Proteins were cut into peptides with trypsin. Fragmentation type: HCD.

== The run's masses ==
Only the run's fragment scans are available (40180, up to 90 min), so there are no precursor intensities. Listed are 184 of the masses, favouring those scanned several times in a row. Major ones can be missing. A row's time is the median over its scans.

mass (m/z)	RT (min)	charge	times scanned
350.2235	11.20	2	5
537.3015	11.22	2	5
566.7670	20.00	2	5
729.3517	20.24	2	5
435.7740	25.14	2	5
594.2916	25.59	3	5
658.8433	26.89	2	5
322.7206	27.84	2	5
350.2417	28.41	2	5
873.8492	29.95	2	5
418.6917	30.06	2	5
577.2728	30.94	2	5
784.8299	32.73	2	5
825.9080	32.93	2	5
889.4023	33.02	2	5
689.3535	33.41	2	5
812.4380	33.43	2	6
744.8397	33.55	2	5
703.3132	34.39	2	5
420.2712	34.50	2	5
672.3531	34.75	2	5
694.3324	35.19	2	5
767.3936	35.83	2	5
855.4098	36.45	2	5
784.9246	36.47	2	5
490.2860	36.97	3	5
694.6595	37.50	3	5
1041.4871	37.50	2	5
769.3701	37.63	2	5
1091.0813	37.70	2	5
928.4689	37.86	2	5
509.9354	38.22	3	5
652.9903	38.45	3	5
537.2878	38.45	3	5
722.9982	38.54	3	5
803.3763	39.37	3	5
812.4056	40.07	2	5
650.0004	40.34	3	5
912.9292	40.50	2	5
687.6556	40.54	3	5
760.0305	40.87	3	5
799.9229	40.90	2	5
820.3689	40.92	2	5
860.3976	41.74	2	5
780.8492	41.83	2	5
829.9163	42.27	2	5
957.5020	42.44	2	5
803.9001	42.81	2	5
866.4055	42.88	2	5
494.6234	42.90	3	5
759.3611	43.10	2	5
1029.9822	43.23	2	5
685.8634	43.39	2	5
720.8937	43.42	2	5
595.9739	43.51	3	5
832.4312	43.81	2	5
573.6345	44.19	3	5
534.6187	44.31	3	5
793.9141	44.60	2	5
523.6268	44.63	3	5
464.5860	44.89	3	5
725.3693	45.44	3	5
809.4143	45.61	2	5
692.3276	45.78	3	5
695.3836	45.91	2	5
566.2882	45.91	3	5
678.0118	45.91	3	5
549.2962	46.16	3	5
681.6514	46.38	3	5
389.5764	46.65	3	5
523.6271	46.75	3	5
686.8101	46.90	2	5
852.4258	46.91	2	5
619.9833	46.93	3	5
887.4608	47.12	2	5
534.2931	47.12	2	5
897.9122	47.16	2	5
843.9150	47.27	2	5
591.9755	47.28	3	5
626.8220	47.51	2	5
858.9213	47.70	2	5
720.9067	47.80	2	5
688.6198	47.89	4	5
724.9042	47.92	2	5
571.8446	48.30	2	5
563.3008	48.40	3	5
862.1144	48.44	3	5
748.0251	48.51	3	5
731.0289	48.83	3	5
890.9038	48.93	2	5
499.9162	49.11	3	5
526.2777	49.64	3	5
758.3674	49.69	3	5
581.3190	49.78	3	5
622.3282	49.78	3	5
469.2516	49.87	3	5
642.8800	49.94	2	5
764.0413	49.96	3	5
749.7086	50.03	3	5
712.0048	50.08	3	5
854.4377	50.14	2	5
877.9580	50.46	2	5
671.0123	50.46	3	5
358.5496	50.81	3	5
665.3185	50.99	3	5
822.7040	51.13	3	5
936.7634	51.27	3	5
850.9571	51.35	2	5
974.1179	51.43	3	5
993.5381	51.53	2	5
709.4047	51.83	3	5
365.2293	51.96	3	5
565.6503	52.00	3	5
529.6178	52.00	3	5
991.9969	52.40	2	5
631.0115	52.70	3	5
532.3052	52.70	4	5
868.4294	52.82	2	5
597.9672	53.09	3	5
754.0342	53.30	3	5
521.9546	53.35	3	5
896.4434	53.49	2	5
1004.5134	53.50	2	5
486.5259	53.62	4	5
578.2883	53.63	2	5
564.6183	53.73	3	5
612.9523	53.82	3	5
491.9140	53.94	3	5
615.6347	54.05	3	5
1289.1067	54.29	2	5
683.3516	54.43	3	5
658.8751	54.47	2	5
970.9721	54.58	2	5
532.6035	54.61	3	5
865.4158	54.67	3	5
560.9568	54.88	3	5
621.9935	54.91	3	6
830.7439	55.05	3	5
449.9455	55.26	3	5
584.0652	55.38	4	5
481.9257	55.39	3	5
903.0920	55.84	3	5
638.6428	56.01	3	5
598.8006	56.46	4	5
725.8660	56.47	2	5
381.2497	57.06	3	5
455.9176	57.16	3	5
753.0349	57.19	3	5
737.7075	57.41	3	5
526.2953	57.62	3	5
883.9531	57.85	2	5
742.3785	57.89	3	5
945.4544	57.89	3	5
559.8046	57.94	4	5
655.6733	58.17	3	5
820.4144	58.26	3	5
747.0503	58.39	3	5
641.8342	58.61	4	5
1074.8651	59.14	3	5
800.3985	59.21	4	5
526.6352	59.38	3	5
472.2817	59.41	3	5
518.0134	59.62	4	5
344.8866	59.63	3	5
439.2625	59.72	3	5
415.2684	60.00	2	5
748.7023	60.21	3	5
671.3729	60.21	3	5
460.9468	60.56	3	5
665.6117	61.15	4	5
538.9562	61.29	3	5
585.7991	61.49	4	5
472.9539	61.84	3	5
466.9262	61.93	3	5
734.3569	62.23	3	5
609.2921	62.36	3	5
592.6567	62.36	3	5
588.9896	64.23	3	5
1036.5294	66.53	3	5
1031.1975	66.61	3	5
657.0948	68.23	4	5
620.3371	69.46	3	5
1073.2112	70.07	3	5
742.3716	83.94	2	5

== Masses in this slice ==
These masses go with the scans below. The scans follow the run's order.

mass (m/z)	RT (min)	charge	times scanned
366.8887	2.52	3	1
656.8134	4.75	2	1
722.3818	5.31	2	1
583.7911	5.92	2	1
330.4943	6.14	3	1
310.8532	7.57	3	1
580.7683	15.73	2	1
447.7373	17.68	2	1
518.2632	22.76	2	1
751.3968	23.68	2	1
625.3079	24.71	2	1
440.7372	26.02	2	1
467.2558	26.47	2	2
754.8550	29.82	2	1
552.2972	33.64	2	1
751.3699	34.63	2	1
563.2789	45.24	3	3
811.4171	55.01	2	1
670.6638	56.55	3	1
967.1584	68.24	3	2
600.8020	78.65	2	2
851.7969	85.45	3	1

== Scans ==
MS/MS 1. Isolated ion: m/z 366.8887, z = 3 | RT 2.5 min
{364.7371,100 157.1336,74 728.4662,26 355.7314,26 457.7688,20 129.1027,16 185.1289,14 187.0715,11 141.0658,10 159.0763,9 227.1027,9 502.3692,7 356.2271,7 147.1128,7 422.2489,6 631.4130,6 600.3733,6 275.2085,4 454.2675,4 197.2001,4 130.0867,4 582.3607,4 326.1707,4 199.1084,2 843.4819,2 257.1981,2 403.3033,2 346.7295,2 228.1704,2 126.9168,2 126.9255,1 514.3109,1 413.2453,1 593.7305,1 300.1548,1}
Candidate sequences: {"AIADPEVKKK": 0.99}
Identified fragments:
- y6²⁺, 364.7371
- a2, 157.1336
- y6, 728.4662
- y6-H2O²⁺, 355.7314
- y8²⁺, 457.7688
- y1-H2O, 129.1027
- b2, 185.1289
- internal-AD, 187.0715
- internal-AD-CO, 159.0763
- internal-PE, 227.1027
- y4, 502.3692
- y6-NH3²⁺, 356.2271
- y1, 147.1128
- y7²⁺, 422.2489
- y5, 631.4130
- y2, 275.2085
- internal-PEVK, 454.2675
- y1-NH3, 130.0867
- internal-PEVKK, 582.3607
- internal-PEV, 326.1707
- internal-PE-CO, 199.1084
- y2-H2O, 257.1981
- y3, 403.3033
- a3, 228.1704
- y9²⁺, 514.3109
- y7-H2O²⁺, 413.2453
- internal-IAD, 300.1548

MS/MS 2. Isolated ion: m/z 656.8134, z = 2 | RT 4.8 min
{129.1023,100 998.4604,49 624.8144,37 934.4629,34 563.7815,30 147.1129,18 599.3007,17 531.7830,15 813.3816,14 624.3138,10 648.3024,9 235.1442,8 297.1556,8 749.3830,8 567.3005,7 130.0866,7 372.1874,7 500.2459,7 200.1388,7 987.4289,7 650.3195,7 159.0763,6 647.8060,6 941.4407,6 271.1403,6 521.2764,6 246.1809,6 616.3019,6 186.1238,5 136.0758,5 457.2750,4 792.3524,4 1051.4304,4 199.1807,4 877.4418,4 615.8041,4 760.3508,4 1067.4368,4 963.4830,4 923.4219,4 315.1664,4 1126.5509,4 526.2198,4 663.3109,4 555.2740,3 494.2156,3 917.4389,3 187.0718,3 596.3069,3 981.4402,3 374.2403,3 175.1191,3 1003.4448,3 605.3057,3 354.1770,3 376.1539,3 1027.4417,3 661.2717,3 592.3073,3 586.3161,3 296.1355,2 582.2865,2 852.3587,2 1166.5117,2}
Candidate sequences: {"DAKGQYDM[Oxidation]QLK": 0.99}
Identified fragments:
- y1-H2O, 129.1023
- y8, 998.4604
- p-CH4SO²⁺, 624.8144
- y8-CH4SO, 934.4629
- y9²⁺, 563.7815
- y1, 147.1129
- y10²⁺, 599.3007
- y9-CH4SO²⁺, 531.7830
- y6, 813.3816
- p-NH3²⁺, 648.3024
- b3-H2O, 297.1556
- y6-CH4SO, 749.3830
- y10-CH4SO²⁺, 567.3005
- y1-NH3, 130.0866
- b4, 372.1874
- b5, 500.2459
- y5, 650.3195
- a2, 159.0763
- p-H2O²⁺, 647.8060
- y7, 941.4407
- Y immonium, 136.0758
- y7-CH4SO, 877.4418
- y7-H2O, 923.4219
- b3, 315.1664
- y9, 1126.5509
- b6, 663.3109
- y9-NH3²⁺, 555.2740
- b2, 187.0718
- y8-NH3, 981.4402
- b4-H2O, 354.1770
- y5-CH4SO, 586.3161
- b10, 1166.5117

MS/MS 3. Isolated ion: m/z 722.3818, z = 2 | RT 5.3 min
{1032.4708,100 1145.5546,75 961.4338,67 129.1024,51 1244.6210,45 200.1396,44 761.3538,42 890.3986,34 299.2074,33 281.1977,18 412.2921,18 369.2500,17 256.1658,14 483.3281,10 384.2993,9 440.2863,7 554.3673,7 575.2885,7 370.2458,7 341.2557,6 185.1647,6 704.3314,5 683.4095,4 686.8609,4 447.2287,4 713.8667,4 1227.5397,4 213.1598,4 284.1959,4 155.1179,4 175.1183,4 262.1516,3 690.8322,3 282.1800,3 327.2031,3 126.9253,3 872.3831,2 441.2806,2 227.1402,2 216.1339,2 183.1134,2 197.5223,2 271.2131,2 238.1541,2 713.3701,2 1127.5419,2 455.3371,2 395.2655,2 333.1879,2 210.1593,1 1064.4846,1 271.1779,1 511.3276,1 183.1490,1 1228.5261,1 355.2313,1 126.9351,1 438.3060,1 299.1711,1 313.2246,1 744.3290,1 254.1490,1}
Candidate sequences: {"AKVIAAEGEQNASR": 0.99}
Identified fragments:
- y10, 1032.4708
- y11, 1145.5546
- y9, 961.4338
- y12, 1244.6210
- b2, 200.1396
- y7, 761.3538
- y8, 890.3986
- b3, 299.2074
- b3-H2O, 281.1977
- b4, 412.2921
- internal-IAA, 256.1658
- b5, 483.3281
- a4, 384.2993
- b6, 554.3673
- y5, 575.2885
- internal-KVI, 341.2557
- internal-VI-CO, 185.1647
- y6, 704.3314
- b7, 683.4095
- y13²⁺, 686.8609
- y4, 447.2287
- p-NH3²⁺, 713.8667
- internal-VI, 213.1598
- internal-VIA, 284.1959
- y1, 175.1183
- y2, 262.1516
- b3-NH3, 282.1800
- y8-H2O, 872.3831
- b2-NH3, 183.1134
- a3, 271.2131
- p-H2O²⁺, 713.3701
- y11-H2O, 1127.5419
- a5, 455.3371
- b4-NH3, 395.2655
- y3, 333.1879
- internal-VIAA, 355.2313
- y7-NH3, 744.3290

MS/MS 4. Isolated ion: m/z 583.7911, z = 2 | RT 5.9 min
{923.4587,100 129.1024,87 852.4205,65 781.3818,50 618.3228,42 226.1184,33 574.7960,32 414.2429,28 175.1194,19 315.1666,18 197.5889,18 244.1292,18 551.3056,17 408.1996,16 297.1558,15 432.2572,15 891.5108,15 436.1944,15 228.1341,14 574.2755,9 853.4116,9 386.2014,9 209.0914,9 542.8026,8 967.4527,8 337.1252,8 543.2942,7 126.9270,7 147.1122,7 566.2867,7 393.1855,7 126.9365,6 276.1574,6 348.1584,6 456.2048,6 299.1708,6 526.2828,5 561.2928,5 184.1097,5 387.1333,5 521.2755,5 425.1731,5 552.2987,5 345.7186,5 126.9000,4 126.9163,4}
Candidate sequences: {"DKAAYGEGVTR": 0.99}
Identified fragments:
- y9, 923.4587
- y8, 852.4205
- y7, 781.3818
- y6, 618.3228
- b2-H2O, 226.1184
- p-H2O²⁺, 574.7960
- y4-H2O, 414.2429
- y1, 175.1194
- b3, 315.1666
- b2, 244.1292
- b3-H2O, 297.1558
- y4, 432.2572
- b4, 386.2014
- y5-H2O, 543.2942
- y10²⁺, 526.2828
- y5, 561.2928

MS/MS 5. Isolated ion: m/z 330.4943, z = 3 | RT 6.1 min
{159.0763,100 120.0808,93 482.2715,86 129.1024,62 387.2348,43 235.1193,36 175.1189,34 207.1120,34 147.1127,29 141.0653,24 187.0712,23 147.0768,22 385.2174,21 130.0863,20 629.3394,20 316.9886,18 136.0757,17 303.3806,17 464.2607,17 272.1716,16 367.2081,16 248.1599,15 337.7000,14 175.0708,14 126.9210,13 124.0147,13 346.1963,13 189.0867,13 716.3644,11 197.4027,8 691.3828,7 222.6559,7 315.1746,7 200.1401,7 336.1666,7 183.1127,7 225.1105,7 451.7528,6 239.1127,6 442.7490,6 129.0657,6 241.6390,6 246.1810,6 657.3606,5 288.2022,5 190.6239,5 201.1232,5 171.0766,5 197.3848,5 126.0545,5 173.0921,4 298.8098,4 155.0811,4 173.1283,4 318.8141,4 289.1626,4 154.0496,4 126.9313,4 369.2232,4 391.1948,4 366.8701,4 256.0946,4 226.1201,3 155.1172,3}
Candidate sequences: {"DASSFPHTK": 0.99}
Identified fragments:
- a2, 159.0763
- F immonium, 120.0808
- y4, 482.2715
- y1-H2O, 129.1024
- internal-PH, 235.1193
- y1, 147.1127
- b2, 187.0712
- internal-SS-CO, 147.0768
- y3, 385.2174
- y1-NH3, 130.0863
- y5, 629.3394
- y4-H2O, 464.2607
- y3-H2O, 367.2081
- y2, 248.1599
- internal-SS, 175.0708
- y6, 716.3644
- y5²⁺, 315.1746
- internal-PHT, 336.1666
- internal-HT, 239.1127
- y4²⁺, 241.6390
- b3-H2O, 256.0946

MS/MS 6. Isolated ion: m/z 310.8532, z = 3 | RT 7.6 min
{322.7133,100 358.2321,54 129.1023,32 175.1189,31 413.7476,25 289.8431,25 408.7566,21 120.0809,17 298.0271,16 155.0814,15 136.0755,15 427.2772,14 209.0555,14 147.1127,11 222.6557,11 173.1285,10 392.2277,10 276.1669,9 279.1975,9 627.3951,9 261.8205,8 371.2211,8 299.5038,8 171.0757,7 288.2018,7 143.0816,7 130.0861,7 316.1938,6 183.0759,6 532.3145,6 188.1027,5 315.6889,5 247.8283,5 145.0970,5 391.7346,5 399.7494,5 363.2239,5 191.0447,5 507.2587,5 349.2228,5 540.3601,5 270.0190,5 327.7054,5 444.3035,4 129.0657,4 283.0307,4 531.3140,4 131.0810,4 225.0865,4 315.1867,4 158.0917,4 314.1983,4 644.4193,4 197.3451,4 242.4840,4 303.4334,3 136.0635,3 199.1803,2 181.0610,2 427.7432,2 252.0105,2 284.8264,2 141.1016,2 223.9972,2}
Candidate sequences: {"NTASILRR": 0.95}
Identified fragments:
- y5²⁺, 322.7133
- y6²⁺, 358.2321
- y1, 175.1189
- y7²⁺, 408.7566
- y3-NH3, 427.2772
- y3²⁺, 222.6557
- y4²⁺, 279.1975
- y5-NH3, 627.3951
- a2, 188.1027
- y7-H2O²⁺, 399.7494
- y6-H2O²⁺, 349.2228
- y4-NH3, 540.3601
- y3, 444.3035
- y1-NH3, 158.0917
- y5, 644.4193

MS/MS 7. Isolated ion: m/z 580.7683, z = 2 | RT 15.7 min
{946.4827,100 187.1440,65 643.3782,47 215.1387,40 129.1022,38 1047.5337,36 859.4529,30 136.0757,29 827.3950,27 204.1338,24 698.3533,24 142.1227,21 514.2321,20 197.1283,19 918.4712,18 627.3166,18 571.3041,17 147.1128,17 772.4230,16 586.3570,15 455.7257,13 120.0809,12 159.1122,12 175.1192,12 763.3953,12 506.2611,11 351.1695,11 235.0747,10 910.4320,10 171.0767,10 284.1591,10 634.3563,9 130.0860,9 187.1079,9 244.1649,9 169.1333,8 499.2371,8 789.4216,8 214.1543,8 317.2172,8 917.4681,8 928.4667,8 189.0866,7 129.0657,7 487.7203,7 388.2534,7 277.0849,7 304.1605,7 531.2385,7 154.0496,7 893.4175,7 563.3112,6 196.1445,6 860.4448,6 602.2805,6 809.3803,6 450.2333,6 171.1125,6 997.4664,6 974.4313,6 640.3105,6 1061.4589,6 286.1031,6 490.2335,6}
Candidate sequences: {"VSM[Oxidation]EALYM[Oxidation]GK": 0.99}
Identified fragments:
- y1-H2O, 129.1022
- Y immonium, 136.0757
- y7, 827.3950
- y2, 204.1338
- y6, 698.3533
- y4, 514.2321
- y5, 627.3166
- y1, 147.1128
- a2, 159.1122
- y7-CH4SO, 763.3953
- y3, 351.1695
- y8-CH4SO, 910.4320
- y6-CH4SO, 634.3563
- y1-NH3, 130.0860
- b2, 187.1079
- y9-CH4SO²⁺, 499.2371
- y8²⁺, 487.7203
- y9²⁺, 531.2385
- y7-H2O, 809.3803
- y4-CH4SO, 450.2333
- y9-CH4SO, 997.4664
- y8, 974.4313
- y9, 1061.4589

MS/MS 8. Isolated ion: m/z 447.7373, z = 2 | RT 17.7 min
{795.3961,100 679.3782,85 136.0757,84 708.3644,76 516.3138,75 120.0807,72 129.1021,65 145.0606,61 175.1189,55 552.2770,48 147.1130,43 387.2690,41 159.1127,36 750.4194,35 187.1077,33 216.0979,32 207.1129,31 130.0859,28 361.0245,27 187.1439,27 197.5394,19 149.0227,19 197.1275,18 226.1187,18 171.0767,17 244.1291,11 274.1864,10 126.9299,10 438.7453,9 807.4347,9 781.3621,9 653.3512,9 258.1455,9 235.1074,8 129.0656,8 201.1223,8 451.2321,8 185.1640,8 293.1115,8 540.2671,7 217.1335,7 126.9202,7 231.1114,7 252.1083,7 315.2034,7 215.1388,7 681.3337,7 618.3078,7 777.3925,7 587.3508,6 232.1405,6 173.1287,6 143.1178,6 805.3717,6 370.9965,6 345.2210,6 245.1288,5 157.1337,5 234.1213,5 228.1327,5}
Candidate sequences: {"SGAYEIVR": 0.99}
Identified fragments:
- y5, 679.3782
- Y immonium, 136.0757
- y4, 516.3138
- b2, 145.0606
- y1, 175.1189
- y3, 387.2690
- y6, 750.4194
- b3, 216.0979
- y2, 274.1864
- y7, 807.4347

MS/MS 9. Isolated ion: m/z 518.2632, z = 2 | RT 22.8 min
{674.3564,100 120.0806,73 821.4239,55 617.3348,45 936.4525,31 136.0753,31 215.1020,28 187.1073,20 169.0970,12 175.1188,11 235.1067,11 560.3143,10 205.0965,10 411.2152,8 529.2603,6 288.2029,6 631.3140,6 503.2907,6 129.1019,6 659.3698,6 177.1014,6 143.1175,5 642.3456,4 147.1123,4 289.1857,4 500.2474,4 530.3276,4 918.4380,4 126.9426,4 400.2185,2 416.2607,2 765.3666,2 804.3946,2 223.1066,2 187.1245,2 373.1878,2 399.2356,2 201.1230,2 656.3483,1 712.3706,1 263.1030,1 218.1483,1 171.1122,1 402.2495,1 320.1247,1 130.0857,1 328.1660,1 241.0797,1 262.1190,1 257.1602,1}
Candidate sequences: {"VDFGGGSQLR": 0.99}
Identified fragments:
- y7, 674.3564
- F immonium, 120.0806
- y8, 821.4239
- y6, 617.3348
- y9, 936.4525
- b2, 215.1020
- a2, 187.1073
- y1, 175.1188
- internal-DF-CO, 235.1067
- y5, 560.3143
- internal-FG, 205.0965
- y8²⁺, 411.2152
- y2, 288.2029
- y4, 503.2907
- internal-FG-CO, 177.1014
- y9-H2O, 918.4380
- y3, 416.2607
- y8-NH3, 804.3946
- y3-NH3, 399.2356
- y7-H2O, 656.3483
- internal-DF, 263.1030
- internal-DFG, 320.1247
- internal-FGG, 262.1190

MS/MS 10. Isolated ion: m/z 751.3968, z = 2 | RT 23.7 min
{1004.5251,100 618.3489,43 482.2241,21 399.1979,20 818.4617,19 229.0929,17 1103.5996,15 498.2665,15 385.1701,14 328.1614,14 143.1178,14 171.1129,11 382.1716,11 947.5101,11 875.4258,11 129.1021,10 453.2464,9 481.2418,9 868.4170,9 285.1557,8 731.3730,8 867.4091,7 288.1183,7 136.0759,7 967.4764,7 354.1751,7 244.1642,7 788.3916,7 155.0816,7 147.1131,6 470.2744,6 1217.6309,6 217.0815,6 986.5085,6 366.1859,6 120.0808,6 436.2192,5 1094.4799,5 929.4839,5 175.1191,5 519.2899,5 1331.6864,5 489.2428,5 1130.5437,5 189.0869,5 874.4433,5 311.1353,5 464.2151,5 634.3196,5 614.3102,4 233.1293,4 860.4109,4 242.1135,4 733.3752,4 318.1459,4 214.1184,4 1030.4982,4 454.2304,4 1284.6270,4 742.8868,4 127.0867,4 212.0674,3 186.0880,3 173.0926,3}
Candidate sequences: {"AVNNVGESLPSSTVK": 0.99}
Identified fragments:
- y10, 1004.5251
- y6, 618.3489
- b4, 399.1979
- y8, 818.4617
- internal-NN, 229.0929
- y11, 1103.5996
- b5, 498.2665
- internal-VNN, 328.1614
- a2, 143.1178
- b2, 171.1129
- b4-NH3, 382.1716
- y9, 947.5101
- y1-H2O, 129.1021
- b5-NH3, 481.2418
- b3, 285.1557
- y1, 147.1131
- a5, 470.2744
- y12, 1217.6309
- internal-ES, 217.0815
- y10-H2O, 986.5085
- y9-H2O, 929.4839
- y13, 1331.6864
- internal-ST, 189.0869
- internal-VN, 214.1184
- p-NH3²⁺, 742.8868

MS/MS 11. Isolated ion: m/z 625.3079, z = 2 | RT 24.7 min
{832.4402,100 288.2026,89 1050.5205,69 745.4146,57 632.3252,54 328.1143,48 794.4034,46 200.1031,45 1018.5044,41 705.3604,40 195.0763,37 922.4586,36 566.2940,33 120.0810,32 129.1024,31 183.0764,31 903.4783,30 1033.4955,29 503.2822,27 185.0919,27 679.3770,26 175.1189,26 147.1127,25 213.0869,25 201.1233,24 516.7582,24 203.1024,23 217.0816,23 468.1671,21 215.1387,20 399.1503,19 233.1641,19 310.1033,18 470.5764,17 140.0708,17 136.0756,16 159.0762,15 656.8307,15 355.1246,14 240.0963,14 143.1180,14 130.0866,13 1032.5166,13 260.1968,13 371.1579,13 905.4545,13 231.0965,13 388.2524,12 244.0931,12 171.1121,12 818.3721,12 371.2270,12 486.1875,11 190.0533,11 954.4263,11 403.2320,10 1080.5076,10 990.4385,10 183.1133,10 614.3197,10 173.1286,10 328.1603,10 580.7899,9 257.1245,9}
Candidate sequences: {"AQQQDIYDLR": 0.90}
Identified fragments:
- y2, 288.2026
- y8, 1050.5205
- y6, 794.4034
- b2, 200.1031
- y7, 922.4586
- y4, 566.2940
- b2-NH3, 183.0764
- y8-NH3, 1033.4955
- y5, 679.3770
- y1, 175.1189
- y8-H2O²⁺, 516.7582
- Y immonium, 136.0756
- y8-H2O, 1032.5166
- y3, 403.2320
- b3, 328.1603
- y9-H2O²⁺, 580.7899
Probable co-eluting peptide: ETDASLEDQLK (2+), giving y1 147.1127, b2 231.0965, y2 260.1968, y3 388.2524, y4 503.2822, y5 632.3252, y7 832.4402, y8 903.4783, y9 1018.5044

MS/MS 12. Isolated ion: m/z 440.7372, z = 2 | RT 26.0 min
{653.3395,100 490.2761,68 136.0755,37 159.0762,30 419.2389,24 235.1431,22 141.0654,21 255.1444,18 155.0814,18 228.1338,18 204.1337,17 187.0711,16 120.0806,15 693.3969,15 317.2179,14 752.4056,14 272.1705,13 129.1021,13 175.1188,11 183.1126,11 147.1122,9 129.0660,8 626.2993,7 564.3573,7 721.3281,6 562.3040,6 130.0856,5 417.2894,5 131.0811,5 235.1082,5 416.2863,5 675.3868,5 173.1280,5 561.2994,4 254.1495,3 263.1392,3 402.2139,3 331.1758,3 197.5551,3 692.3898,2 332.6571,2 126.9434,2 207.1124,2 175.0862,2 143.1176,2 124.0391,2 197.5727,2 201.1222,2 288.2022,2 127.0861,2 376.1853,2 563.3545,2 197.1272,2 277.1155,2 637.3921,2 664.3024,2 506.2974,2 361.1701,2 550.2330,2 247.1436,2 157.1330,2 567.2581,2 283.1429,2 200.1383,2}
Candidate sequences: {"GAVYAFPR": 0.95}
Identified fragments:
- y5, 653.3395
- y4, 490.2761
- Y immonium, 136.0755
- y3, 419.2389
- internal-VY-CO, 235.1431
- y2-NH3, 255.1444
- b3, 228.1338
- F immonium, 120.0806
- y6, 752.4056
- y2, 272.1705
- y1, 175.1188
- b2, 129.0660
- internal-YA, 235.1082
- internal-VY, 263.1392
- y3-NH3, 402.2139
- internal-YA-CO, 207.1124
- a3, 200.1383

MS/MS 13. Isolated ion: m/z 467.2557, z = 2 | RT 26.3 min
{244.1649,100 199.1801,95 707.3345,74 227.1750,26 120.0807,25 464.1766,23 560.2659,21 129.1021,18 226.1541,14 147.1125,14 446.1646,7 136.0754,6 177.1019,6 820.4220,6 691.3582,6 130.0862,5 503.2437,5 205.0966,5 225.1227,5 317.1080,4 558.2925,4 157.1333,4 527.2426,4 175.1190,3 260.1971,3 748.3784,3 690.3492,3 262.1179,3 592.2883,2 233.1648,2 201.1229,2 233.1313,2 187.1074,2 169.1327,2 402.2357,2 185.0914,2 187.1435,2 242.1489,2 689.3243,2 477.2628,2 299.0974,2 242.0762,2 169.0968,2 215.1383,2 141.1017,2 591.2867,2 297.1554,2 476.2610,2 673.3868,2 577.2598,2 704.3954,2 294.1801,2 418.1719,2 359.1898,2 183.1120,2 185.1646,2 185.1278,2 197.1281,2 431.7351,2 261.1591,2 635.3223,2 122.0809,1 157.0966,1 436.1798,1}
Candidate sequences: {"LIFGGSDPK": 0.99}
Identified fragments:
- y2, 244.1649
- a2, 199.1801
- y7, 707.3345
- b2, 227.1750
- F immonium, 120.0807
- y6, 560.2659
- y1-H2O, 129.1021
- y2-H2O, 226.1541
- y1, 147.1125
- internal-FG-CO, 177.1019
- y8, 820.4220
- y1-NH3, 130.0862
- y5, 503.2437
- internal-FG, 205.0966
- internal-GGSD, 317.1080
- b7, 690.3492
- internal-FGG, 262.1179
- internal-IF-CO, 233.1648
- y7-H2O, 689.3243
- y3, 359.1898
- internal-IF, 261.1591

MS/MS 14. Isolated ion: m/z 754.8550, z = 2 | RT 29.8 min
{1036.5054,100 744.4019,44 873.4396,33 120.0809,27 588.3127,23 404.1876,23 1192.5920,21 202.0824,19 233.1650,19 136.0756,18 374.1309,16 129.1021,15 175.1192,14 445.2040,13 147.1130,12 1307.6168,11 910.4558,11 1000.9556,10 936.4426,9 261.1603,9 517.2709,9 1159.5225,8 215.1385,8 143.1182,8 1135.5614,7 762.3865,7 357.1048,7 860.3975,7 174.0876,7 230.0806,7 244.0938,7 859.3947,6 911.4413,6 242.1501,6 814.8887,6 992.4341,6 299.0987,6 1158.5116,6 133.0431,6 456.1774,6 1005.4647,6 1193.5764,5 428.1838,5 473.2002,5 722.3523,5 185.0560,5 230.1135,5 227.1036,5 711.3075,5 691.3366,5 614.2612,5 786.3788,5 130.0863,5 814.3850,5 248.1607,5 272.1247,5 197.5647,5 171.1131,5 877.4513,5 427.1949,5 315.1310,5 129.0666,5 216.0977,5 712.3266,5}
Candidate sequences: {"NSDGVYEGVAIGGDR": 0.99}
Identified fragments:
- y10, 1036.5054
- y8, 744.4019
- y9, 873.4396
- y6, 588.3127
- y4, 404.1876
- y12, 1192.5920
- b2, 202.0824
- Y immonium, 136.0756
- b4, 374.1309
- y1, 175.1192
- a5, 445.2040
- y13, 1307.6168
- y5, 517.2709
- internal-VA-CO, 143.1182
- y11, 1135.5614
- b4-NH3, 357.1048
- a2, 174.0876
- internal-AIG, 242.1501
- b10, 992.4341
- b3-H2O, 299.0987
- b5-NH3, 456.1774
- b5, 473.2002
- b2-NH3, 185.0560
- internal-DGV, 272.1247
- internal-VA, 171.1131

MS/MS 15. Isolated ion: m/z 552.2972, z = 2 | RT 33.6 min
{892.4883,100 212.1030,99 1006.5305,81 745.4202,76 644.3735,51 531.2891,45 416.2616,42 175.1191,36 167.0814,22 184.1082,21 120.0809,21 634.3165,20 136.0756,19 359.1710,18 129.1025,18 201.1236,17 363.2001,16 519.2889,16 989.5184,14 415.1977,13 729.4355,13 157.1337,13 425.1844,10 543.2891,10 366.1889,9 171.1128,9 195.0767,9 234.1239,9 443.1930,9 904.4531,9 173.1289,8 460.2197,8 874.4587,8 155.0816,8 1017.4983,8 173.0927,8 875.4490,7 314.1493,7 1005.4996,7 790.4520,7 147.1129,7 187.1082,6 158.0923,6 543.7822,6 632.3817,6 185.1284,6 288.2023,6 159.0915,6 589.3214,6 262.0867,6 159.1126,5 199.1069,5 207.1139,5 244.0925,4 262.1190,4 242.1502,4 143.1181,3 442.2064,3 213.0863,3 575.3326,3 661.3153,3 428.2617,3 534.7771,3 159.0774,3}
Candidate sequences: {"PNFTIDQIR": 0.99}
Identified fragments:
- y7, 892.4883
- b2, 212.1030
- y8, 1006.5305
- y6, 745.4202
- y5, 644.3735
- y4, 531.2891
- y3, 416.2616
- y1, 175.1191
- a2, 184.1082
- F immonium, 120.0809
- b3, 359.1710
- p-H2O²⁺, 543.2891
- b2-NH3, 195.0767
- internal-NF-CO, 234.1239
- b4-NH3, 443.1930
- b4, 460.2197
- y1-NH3, 158.0923
- p-NH3²⁺, 543.7822
- y2, 288.2023
- internal-DQ, 244.0925
- internal-NF, 262.1190
- internal-QI, 242.1502
- b4-H2O, 442.2064

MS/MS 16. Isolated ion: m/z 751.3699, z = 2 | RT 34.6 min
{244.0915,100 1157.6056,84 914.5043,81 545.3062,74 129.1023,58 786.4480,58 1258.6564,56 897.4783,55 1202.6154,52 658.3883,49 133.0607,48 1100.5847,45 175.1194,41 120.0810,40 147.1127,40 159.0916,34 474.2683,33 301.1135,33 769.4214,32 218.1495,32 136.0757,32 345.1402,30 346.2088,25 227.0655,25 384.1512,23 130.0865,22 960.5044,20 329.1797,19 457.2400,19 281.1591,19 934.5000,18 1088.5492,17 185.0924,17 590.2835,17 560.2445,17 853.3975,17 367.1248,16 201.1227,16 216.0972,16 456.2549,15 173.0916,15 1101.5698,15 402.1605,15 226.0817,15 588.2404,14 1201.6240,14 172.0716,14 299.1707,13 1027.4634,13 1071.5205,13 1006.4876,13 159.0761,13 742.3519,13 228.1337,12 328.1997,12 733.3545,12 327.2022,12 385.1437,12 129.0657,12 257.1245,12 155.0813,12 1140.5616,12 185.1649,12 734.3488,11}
Candidate sequences: {"DQTGWQQLAQQAK": 0.90}
Identified fragments:
- b2, 244.0915
- y10, 1157.6056
- y8, 914.5043
- y5, 545.3062
- y1-H2O, 129.1023
- y7, 786.4480
- y11, 1258.6564
- y8-NH3, 897.4783
- y6, 658.3883
- y9, 1100.5847
- y1, 147.1127
- W immonium, 159.0916
- y4, 474.2683
- y7-NH3, 769.4214
- y2, 218.1495
- b3, 345.1402
- y3, 346.2088
- b2-NH3, 227.0655
- b4-H2O, 384.1512
- y1-NH3, 130.0865
- y3-NH3, 329.1797
- y4-NH3, 457.2400
- a5, 560.2445
- y2-NH3, 201.1227
- a2, 216.0972
- y4-H2O, 456.2549
- b4, 402.1605
- b2-H2O, 226.0817
- b5, 588.2404
- internal-TG, 159.0761
- y3-H2O, 328.1997
- internal-QQ, 257.1245

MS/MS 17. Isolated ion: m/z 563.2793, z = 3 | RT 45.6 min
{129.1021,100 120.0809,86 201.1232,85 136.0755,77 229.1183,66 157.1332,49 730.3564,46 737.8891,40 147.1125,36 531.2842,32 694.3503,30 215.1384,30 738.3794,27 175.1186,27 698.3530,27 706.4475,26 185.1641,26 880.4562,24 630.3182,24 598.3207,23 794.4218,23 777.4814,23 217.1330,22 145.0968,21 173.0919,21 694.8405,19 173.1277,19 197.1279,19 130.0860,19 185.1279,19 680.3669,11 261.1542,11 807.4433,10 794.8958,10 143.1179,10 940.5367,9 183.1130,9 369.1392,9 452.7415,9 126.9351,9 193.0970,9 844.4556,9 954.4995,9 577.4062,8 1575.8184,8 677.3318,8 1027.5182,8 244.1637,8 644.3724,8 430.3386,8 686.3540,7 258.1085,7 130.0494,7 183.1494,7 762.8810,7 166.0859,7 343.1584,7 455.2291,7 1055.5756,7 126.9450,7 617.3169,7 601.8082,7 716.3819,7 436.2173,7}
Candidate sequences: no confident match

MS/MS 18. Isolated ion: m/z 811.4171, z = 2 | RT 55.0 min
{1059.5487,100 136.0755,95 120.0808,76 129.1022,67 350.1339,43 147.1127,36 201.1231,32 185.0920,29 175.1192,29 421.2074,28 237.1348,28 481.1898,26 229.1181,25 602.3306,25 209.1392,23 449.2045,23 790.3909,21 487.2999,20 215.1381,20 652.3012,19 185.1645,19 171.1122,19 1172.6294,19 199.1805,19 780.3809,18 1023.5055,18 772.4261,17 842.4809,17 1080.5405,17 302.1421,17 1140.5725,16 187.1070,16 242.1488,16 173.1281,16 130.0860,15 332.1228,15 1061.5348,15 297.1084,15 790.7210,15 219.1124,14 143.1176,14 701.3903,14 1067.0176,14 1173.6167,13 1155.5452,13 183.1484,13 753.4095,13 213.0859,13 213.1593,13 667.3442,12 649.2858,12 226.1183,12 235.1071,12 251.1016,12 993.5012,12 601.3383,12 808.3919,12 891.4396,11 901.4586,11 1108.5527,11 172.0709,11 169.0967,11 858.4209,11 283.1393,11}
Candidate sequences: {"FSDVLPANFASEPVK with an M+1 precursor": 0.85}
Identified fragments:
- y10, 1059.5487
- F immonium, 120.0808
- y1-H2O, 129.1022
- b3, 350.1339
- y1, 147.1127
- a4, 421.2074
- b4, 449.2045
- y11, 1172.6294
- y1-NH3, 130.0860
- b3-H2O, 332.1228
- b2, 235.1071
- internal-PAN, 283.1393

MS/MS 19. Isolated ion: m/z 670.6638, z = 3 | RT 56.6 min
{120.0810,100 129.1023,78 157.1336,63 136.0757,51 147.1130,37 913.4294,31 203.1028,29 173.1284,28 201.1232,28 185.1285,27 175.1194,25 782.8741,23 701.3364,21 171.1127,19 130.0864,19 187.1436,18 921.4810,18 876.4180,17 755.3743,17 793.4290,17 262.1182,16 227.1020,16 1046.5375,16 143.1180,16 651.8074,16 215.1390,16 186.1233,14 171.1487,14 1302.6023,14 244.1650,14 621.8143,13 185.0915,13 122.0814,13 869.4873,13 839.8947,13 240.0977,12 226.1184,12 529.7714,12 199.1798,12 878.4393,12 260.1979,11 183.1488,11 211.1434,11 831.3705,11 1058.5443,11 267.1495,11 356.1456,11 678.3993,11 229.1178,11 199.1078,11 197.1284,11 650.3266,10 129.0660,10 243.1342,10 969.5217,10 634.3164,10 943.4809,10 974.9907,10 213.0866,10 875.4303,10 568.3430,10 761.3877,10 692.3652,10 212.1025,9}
Candidate sequences: {"AIFNYVDEHQDLYVQR": 0.99}
Identified fragments:
- F immonium, 120.0810
- a2, 157.1336
- Y immonium, 136.0757
- y14²⁺, 913.4294
- b2, 185.1285
- y1, 175.1194
- y12²⁺, 782.8741
- y11²⁺, 701.3364
- y7, 921.4810
- y6, 793.4290
- y10²⁺, 651.8074
- y10, 1302.6023
- y13²⁺, 839.8947
- y8²⁺, 529.7714
- y13-NH3²⁺, 831.3705
- y8, 1058.5443
- y5, 678.3993

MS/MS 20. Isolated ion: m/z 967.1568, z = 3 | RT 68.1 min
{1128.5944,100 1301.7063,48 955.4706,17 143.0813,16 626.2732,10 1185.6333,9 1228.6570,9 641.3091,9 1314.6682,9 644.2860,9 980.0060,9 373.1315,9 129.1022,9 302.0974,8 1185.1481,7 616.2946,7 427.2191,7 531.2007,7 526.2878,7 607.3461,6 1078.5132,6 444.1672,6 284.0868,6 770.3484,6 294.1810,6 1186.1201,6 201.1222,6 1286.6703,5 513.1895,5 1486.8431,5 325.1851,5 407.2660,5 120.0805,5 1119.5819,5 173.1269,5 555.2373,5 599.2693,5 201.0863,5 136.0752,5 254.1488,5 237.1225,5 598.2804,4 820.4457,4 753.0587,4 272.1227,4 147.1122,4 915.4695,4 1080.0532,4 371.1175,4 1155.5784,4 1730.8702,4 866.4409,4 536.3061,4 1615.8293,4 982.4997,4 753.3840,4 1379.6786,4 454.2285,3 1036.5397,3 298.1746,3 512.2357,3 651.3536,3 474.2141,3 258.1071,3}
Candidate sequences: {"AAEGDSLPSIEVDEGKPGEVVNVAELFK": 0.99}
Identified fragments:
- y21²⁺, 1128.5944
- y12, 1301.7063
- b2, 143.0813
- b7-H2O, 626.2732
- y23²⁺, 1228.6570
- internal-PSIEVD, 641.3091
- y25²⁺, 1314.6682
- b7, 644.2860
- y18²⁺, 980.0060
- internal-AEGD, 373.1315
- y1-H2O, 129.1022
- internal-EGD, 302.0974
- y22²⁺, 1185.1481
- a7, 616.2946
- internal-PSIE, 427.2191
- b6, 531.2007
- internal-PSIEV, 526.2878
- y5, 607.3461
- b5, 444.1672
- internal-EGD-H2O, 284.0868
- y2, 294.1810
- internal-SL, 201.1222
- b6-H2O, 513.1895
- y14, 1486.8431
- y3, 407.2660
- F immonium, 120.0805
- y21-H2O²⁺, 1119.5819
- internal-SL-CO, 173.1269
- internal-AE, 201.0863
- y7, 820.4457
- b3, 272.1227
- y1, 147.1122
- y17²⁺, 915.4695
- y20²⁺, 1080.0532
- y16, 1730.8702
- y4, 536.3061
- y19²⁺, 1036.5397
- internal-SLP, 298.1746
- y12²⁺, 651.3536
- internal-AEG, 258.1071

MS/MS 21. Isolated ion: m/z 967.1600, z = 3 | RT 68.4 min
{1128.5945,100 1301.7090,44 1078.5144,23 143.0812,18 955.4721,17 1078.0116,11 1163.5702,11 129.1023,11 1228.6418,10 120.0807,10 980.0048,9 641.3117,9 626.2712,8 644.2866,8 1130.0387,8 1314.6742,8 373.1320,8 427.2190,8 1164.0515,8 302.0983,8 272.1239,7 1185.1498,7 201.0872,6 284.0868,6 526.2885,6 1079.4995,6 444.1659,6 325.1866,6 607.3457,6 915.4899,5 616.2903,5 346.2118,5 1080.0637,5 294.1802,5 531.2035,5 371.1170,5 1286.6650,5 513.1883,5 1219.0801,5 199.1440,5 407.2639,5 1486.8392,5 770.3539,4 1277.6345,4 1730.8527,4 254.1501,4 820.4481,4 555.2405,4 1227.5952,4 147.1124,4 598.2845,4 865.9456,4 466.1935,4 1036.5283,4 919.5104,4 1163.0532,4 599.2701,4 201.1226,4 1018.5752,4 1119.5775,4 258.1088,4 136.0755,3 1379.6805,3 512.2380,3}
Same precursor as scan 20 and at about the same time. The peaks in common include scan 20's y14, y17²⁺, y18²⁺, y20²⁺, y21²⁺, y22²⁺, y23²⁺ and y25²⁺.
Candidate sequences: {"AAEGDSLPSIEVDEGKPGEVVNVAELFK": 0.99}
Identified fragments:
- y21²⁺, 1128.5945
- y12, 1301.7090
- b2, 143.0812
- y1-H2O, 129.1023
- y23²⁺, 1228.6418
- F immonium, 120.0807
- y18²⁺, 980.0048
- internal-PSIEVD, 641.3117
- b7-H2O, 626.2712
- b7, 644.2866
- y25²⁺, 1314.6742
- internal-AEGD, 373.1320
- internal-PSIE, 427.2190
- internal-EGD, 302.0983
- b3, 272.1239
- y22²⁺, 1185.1498
- internal-AE, 201.0872
- internal-EGD-H2O, 284.0868
- internal-PSIEV, 526.2885
- b5, 444.1659
- y5, 607.3457
- y17²⁺, 915.4899
- a7, 616.2903
- y20²⁺, 1080.0637
- y2, 294.1802
- b6, 531.2035
- b6-H2O, 513.1883
- internal-VV, 199.1440
- y3, 407.2639
- y14, 1486.8392
- y24-NH3²⁺, 1277.6345
- y7, 820.4481
- y1, 147.1124
- y16²⁺, 865.9456
- y8, 919.5104
- internal-SL, 201.1226
- y9, 1018.5752
- y21-H2O²⁺, 1119.5775
- internal-AEG, 258.1088

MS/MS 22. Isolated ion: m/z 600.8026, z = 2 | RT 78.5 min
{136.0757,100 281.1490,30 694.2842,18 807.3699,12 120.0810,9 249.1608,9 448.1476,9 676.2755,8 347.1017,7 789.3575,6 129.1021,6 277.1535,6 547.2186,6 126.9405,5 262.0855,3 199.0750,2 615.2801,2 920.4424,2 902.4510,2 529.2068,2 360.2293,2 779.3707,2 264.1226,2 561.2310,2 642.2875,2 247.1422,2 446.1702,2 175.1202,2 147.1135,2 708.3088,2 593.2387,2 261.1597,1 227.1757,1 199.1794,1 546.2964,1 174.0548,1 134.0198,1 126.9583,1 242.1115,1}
Candidate sequences: {"TC[Carbamidomethyl]ADVFILYV": 0.99}
Identified fragments:
- Y immonium, 136.0757
- y2, 281.1490
- b6, 694.2842
- b7, 807.3699
- F immonium, 120.0810
- internal-LY-CO, 249.1608
- b4, 448.1476
- b6-H2O, 676.2755
- internal-C[Carbamidomethyl]AD, 347.1017
- b7-H2O, 789.3575
- internal-LY, 277.1535
- b5, 547.2186
- b2, 262.0855
- b8, 920.4424
- b8-H2O, 902.4510
- b5-H2O, 529.2068
- internal-VFI, 360.2293
- a7, 779.3707
- internal-VF, 247.1422
- internal-C[Carbamidomethyl]ADV, 446.1702
- internal-FI, 261.1597
- internal-IL, 227.1757
- internal-IL-CO, 199.1794

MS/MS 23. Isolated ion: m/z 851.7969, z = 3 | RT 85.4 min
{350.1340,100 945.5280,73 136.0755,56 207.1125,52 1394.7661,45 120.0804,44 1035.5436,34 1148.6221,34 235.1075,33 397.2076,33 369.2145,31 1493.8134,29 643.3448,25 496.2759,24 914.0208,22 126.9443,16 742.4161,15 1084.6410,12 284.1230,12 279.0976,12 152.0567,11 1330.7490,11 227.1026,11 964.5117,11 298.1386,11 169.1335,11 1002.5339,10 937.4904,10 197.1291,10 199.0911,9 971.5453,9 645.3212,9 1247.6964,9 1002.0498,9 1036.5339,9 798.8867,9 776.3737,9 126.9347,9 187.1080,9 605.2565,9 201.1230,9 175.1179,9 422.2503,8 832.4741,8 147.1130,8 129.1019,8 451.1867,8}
Candidate sequences: {"AYDVTLPEGIVFVIANSLVEM[Oxidation]KK with an M+1 precursor": 0.99}
Identified fragments:
- b3, 350.1340
- y17²⁺, 945.5280
- Y immonium, 136.0755
- a2, 207.1125
- y12, 1394.7661
- F immonium, 120.0804
- y9, 1035.5436
- y10, 1148.6221
- b2, 235.1075
- internal-LPEG, 397.2076
- y13, 1493.8134
- internal-PEGIVF, 643.3448
- internal-PEGIV, 496.2759
- internal-PEG, 284.1230
- internal-YD, 279.0976
- internal-PE, 227.1026
- y8, 964.5117
- y9-CH4SO, 971.5453
- b6-H2O, 645.3212
- y11, 1247.6964
- y18²⁺, 1002.0498
- internal-VT, 201.1230
- y3, 422.2503
- y15²⁺, 832.4741
- y1, 147.1130
- y1-H2O, 129.1019

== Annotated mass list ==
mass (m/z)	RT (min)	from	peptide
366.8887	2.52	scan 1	AIADPEVKKK
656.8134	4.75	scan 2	DAKGQYDM[Oxidation]QLK
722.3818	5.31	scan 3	AKVIAAEGEQNASR
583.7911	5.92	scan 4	DKAAYGEGVTR
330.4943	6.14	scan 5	DASSFPHTK
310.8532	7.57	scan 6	NTASILRR
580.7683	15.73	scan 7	VSM[Oxidation]EALYM[Oxidation]GK
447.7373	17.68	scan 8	SGAYEIVR
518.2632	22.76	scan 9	VDFGGGSQLR
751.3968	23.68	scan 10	AVNNVGESLPSSTVK
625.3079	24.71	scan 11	AQQQDIYDLR
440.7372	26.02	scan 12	GAVYAFPR
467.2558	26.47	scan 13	LIFGGSDPK
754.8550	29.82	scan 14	NSDGVYEGVAIGGDR
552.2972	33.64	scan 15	PNFTIDQIR
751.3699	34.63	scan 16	DQTGWQQLAQQAK
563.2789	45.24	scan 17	unknown
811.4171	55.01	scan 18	FSDVLPANFASEPVK with an M+1 precursor
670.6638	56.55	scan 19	AIFNYVDEHQDLYVQR
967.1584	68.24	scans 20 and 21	AAEGDSLPSIEVDEGKPGEVVNVAELFK
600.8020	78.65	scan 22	TC[Carbamidomethyl]ADVFILYV
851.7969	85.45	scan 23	AYDVTLPEGIVFVIANSLVEM[Oxidation]KK with an M+1 precursor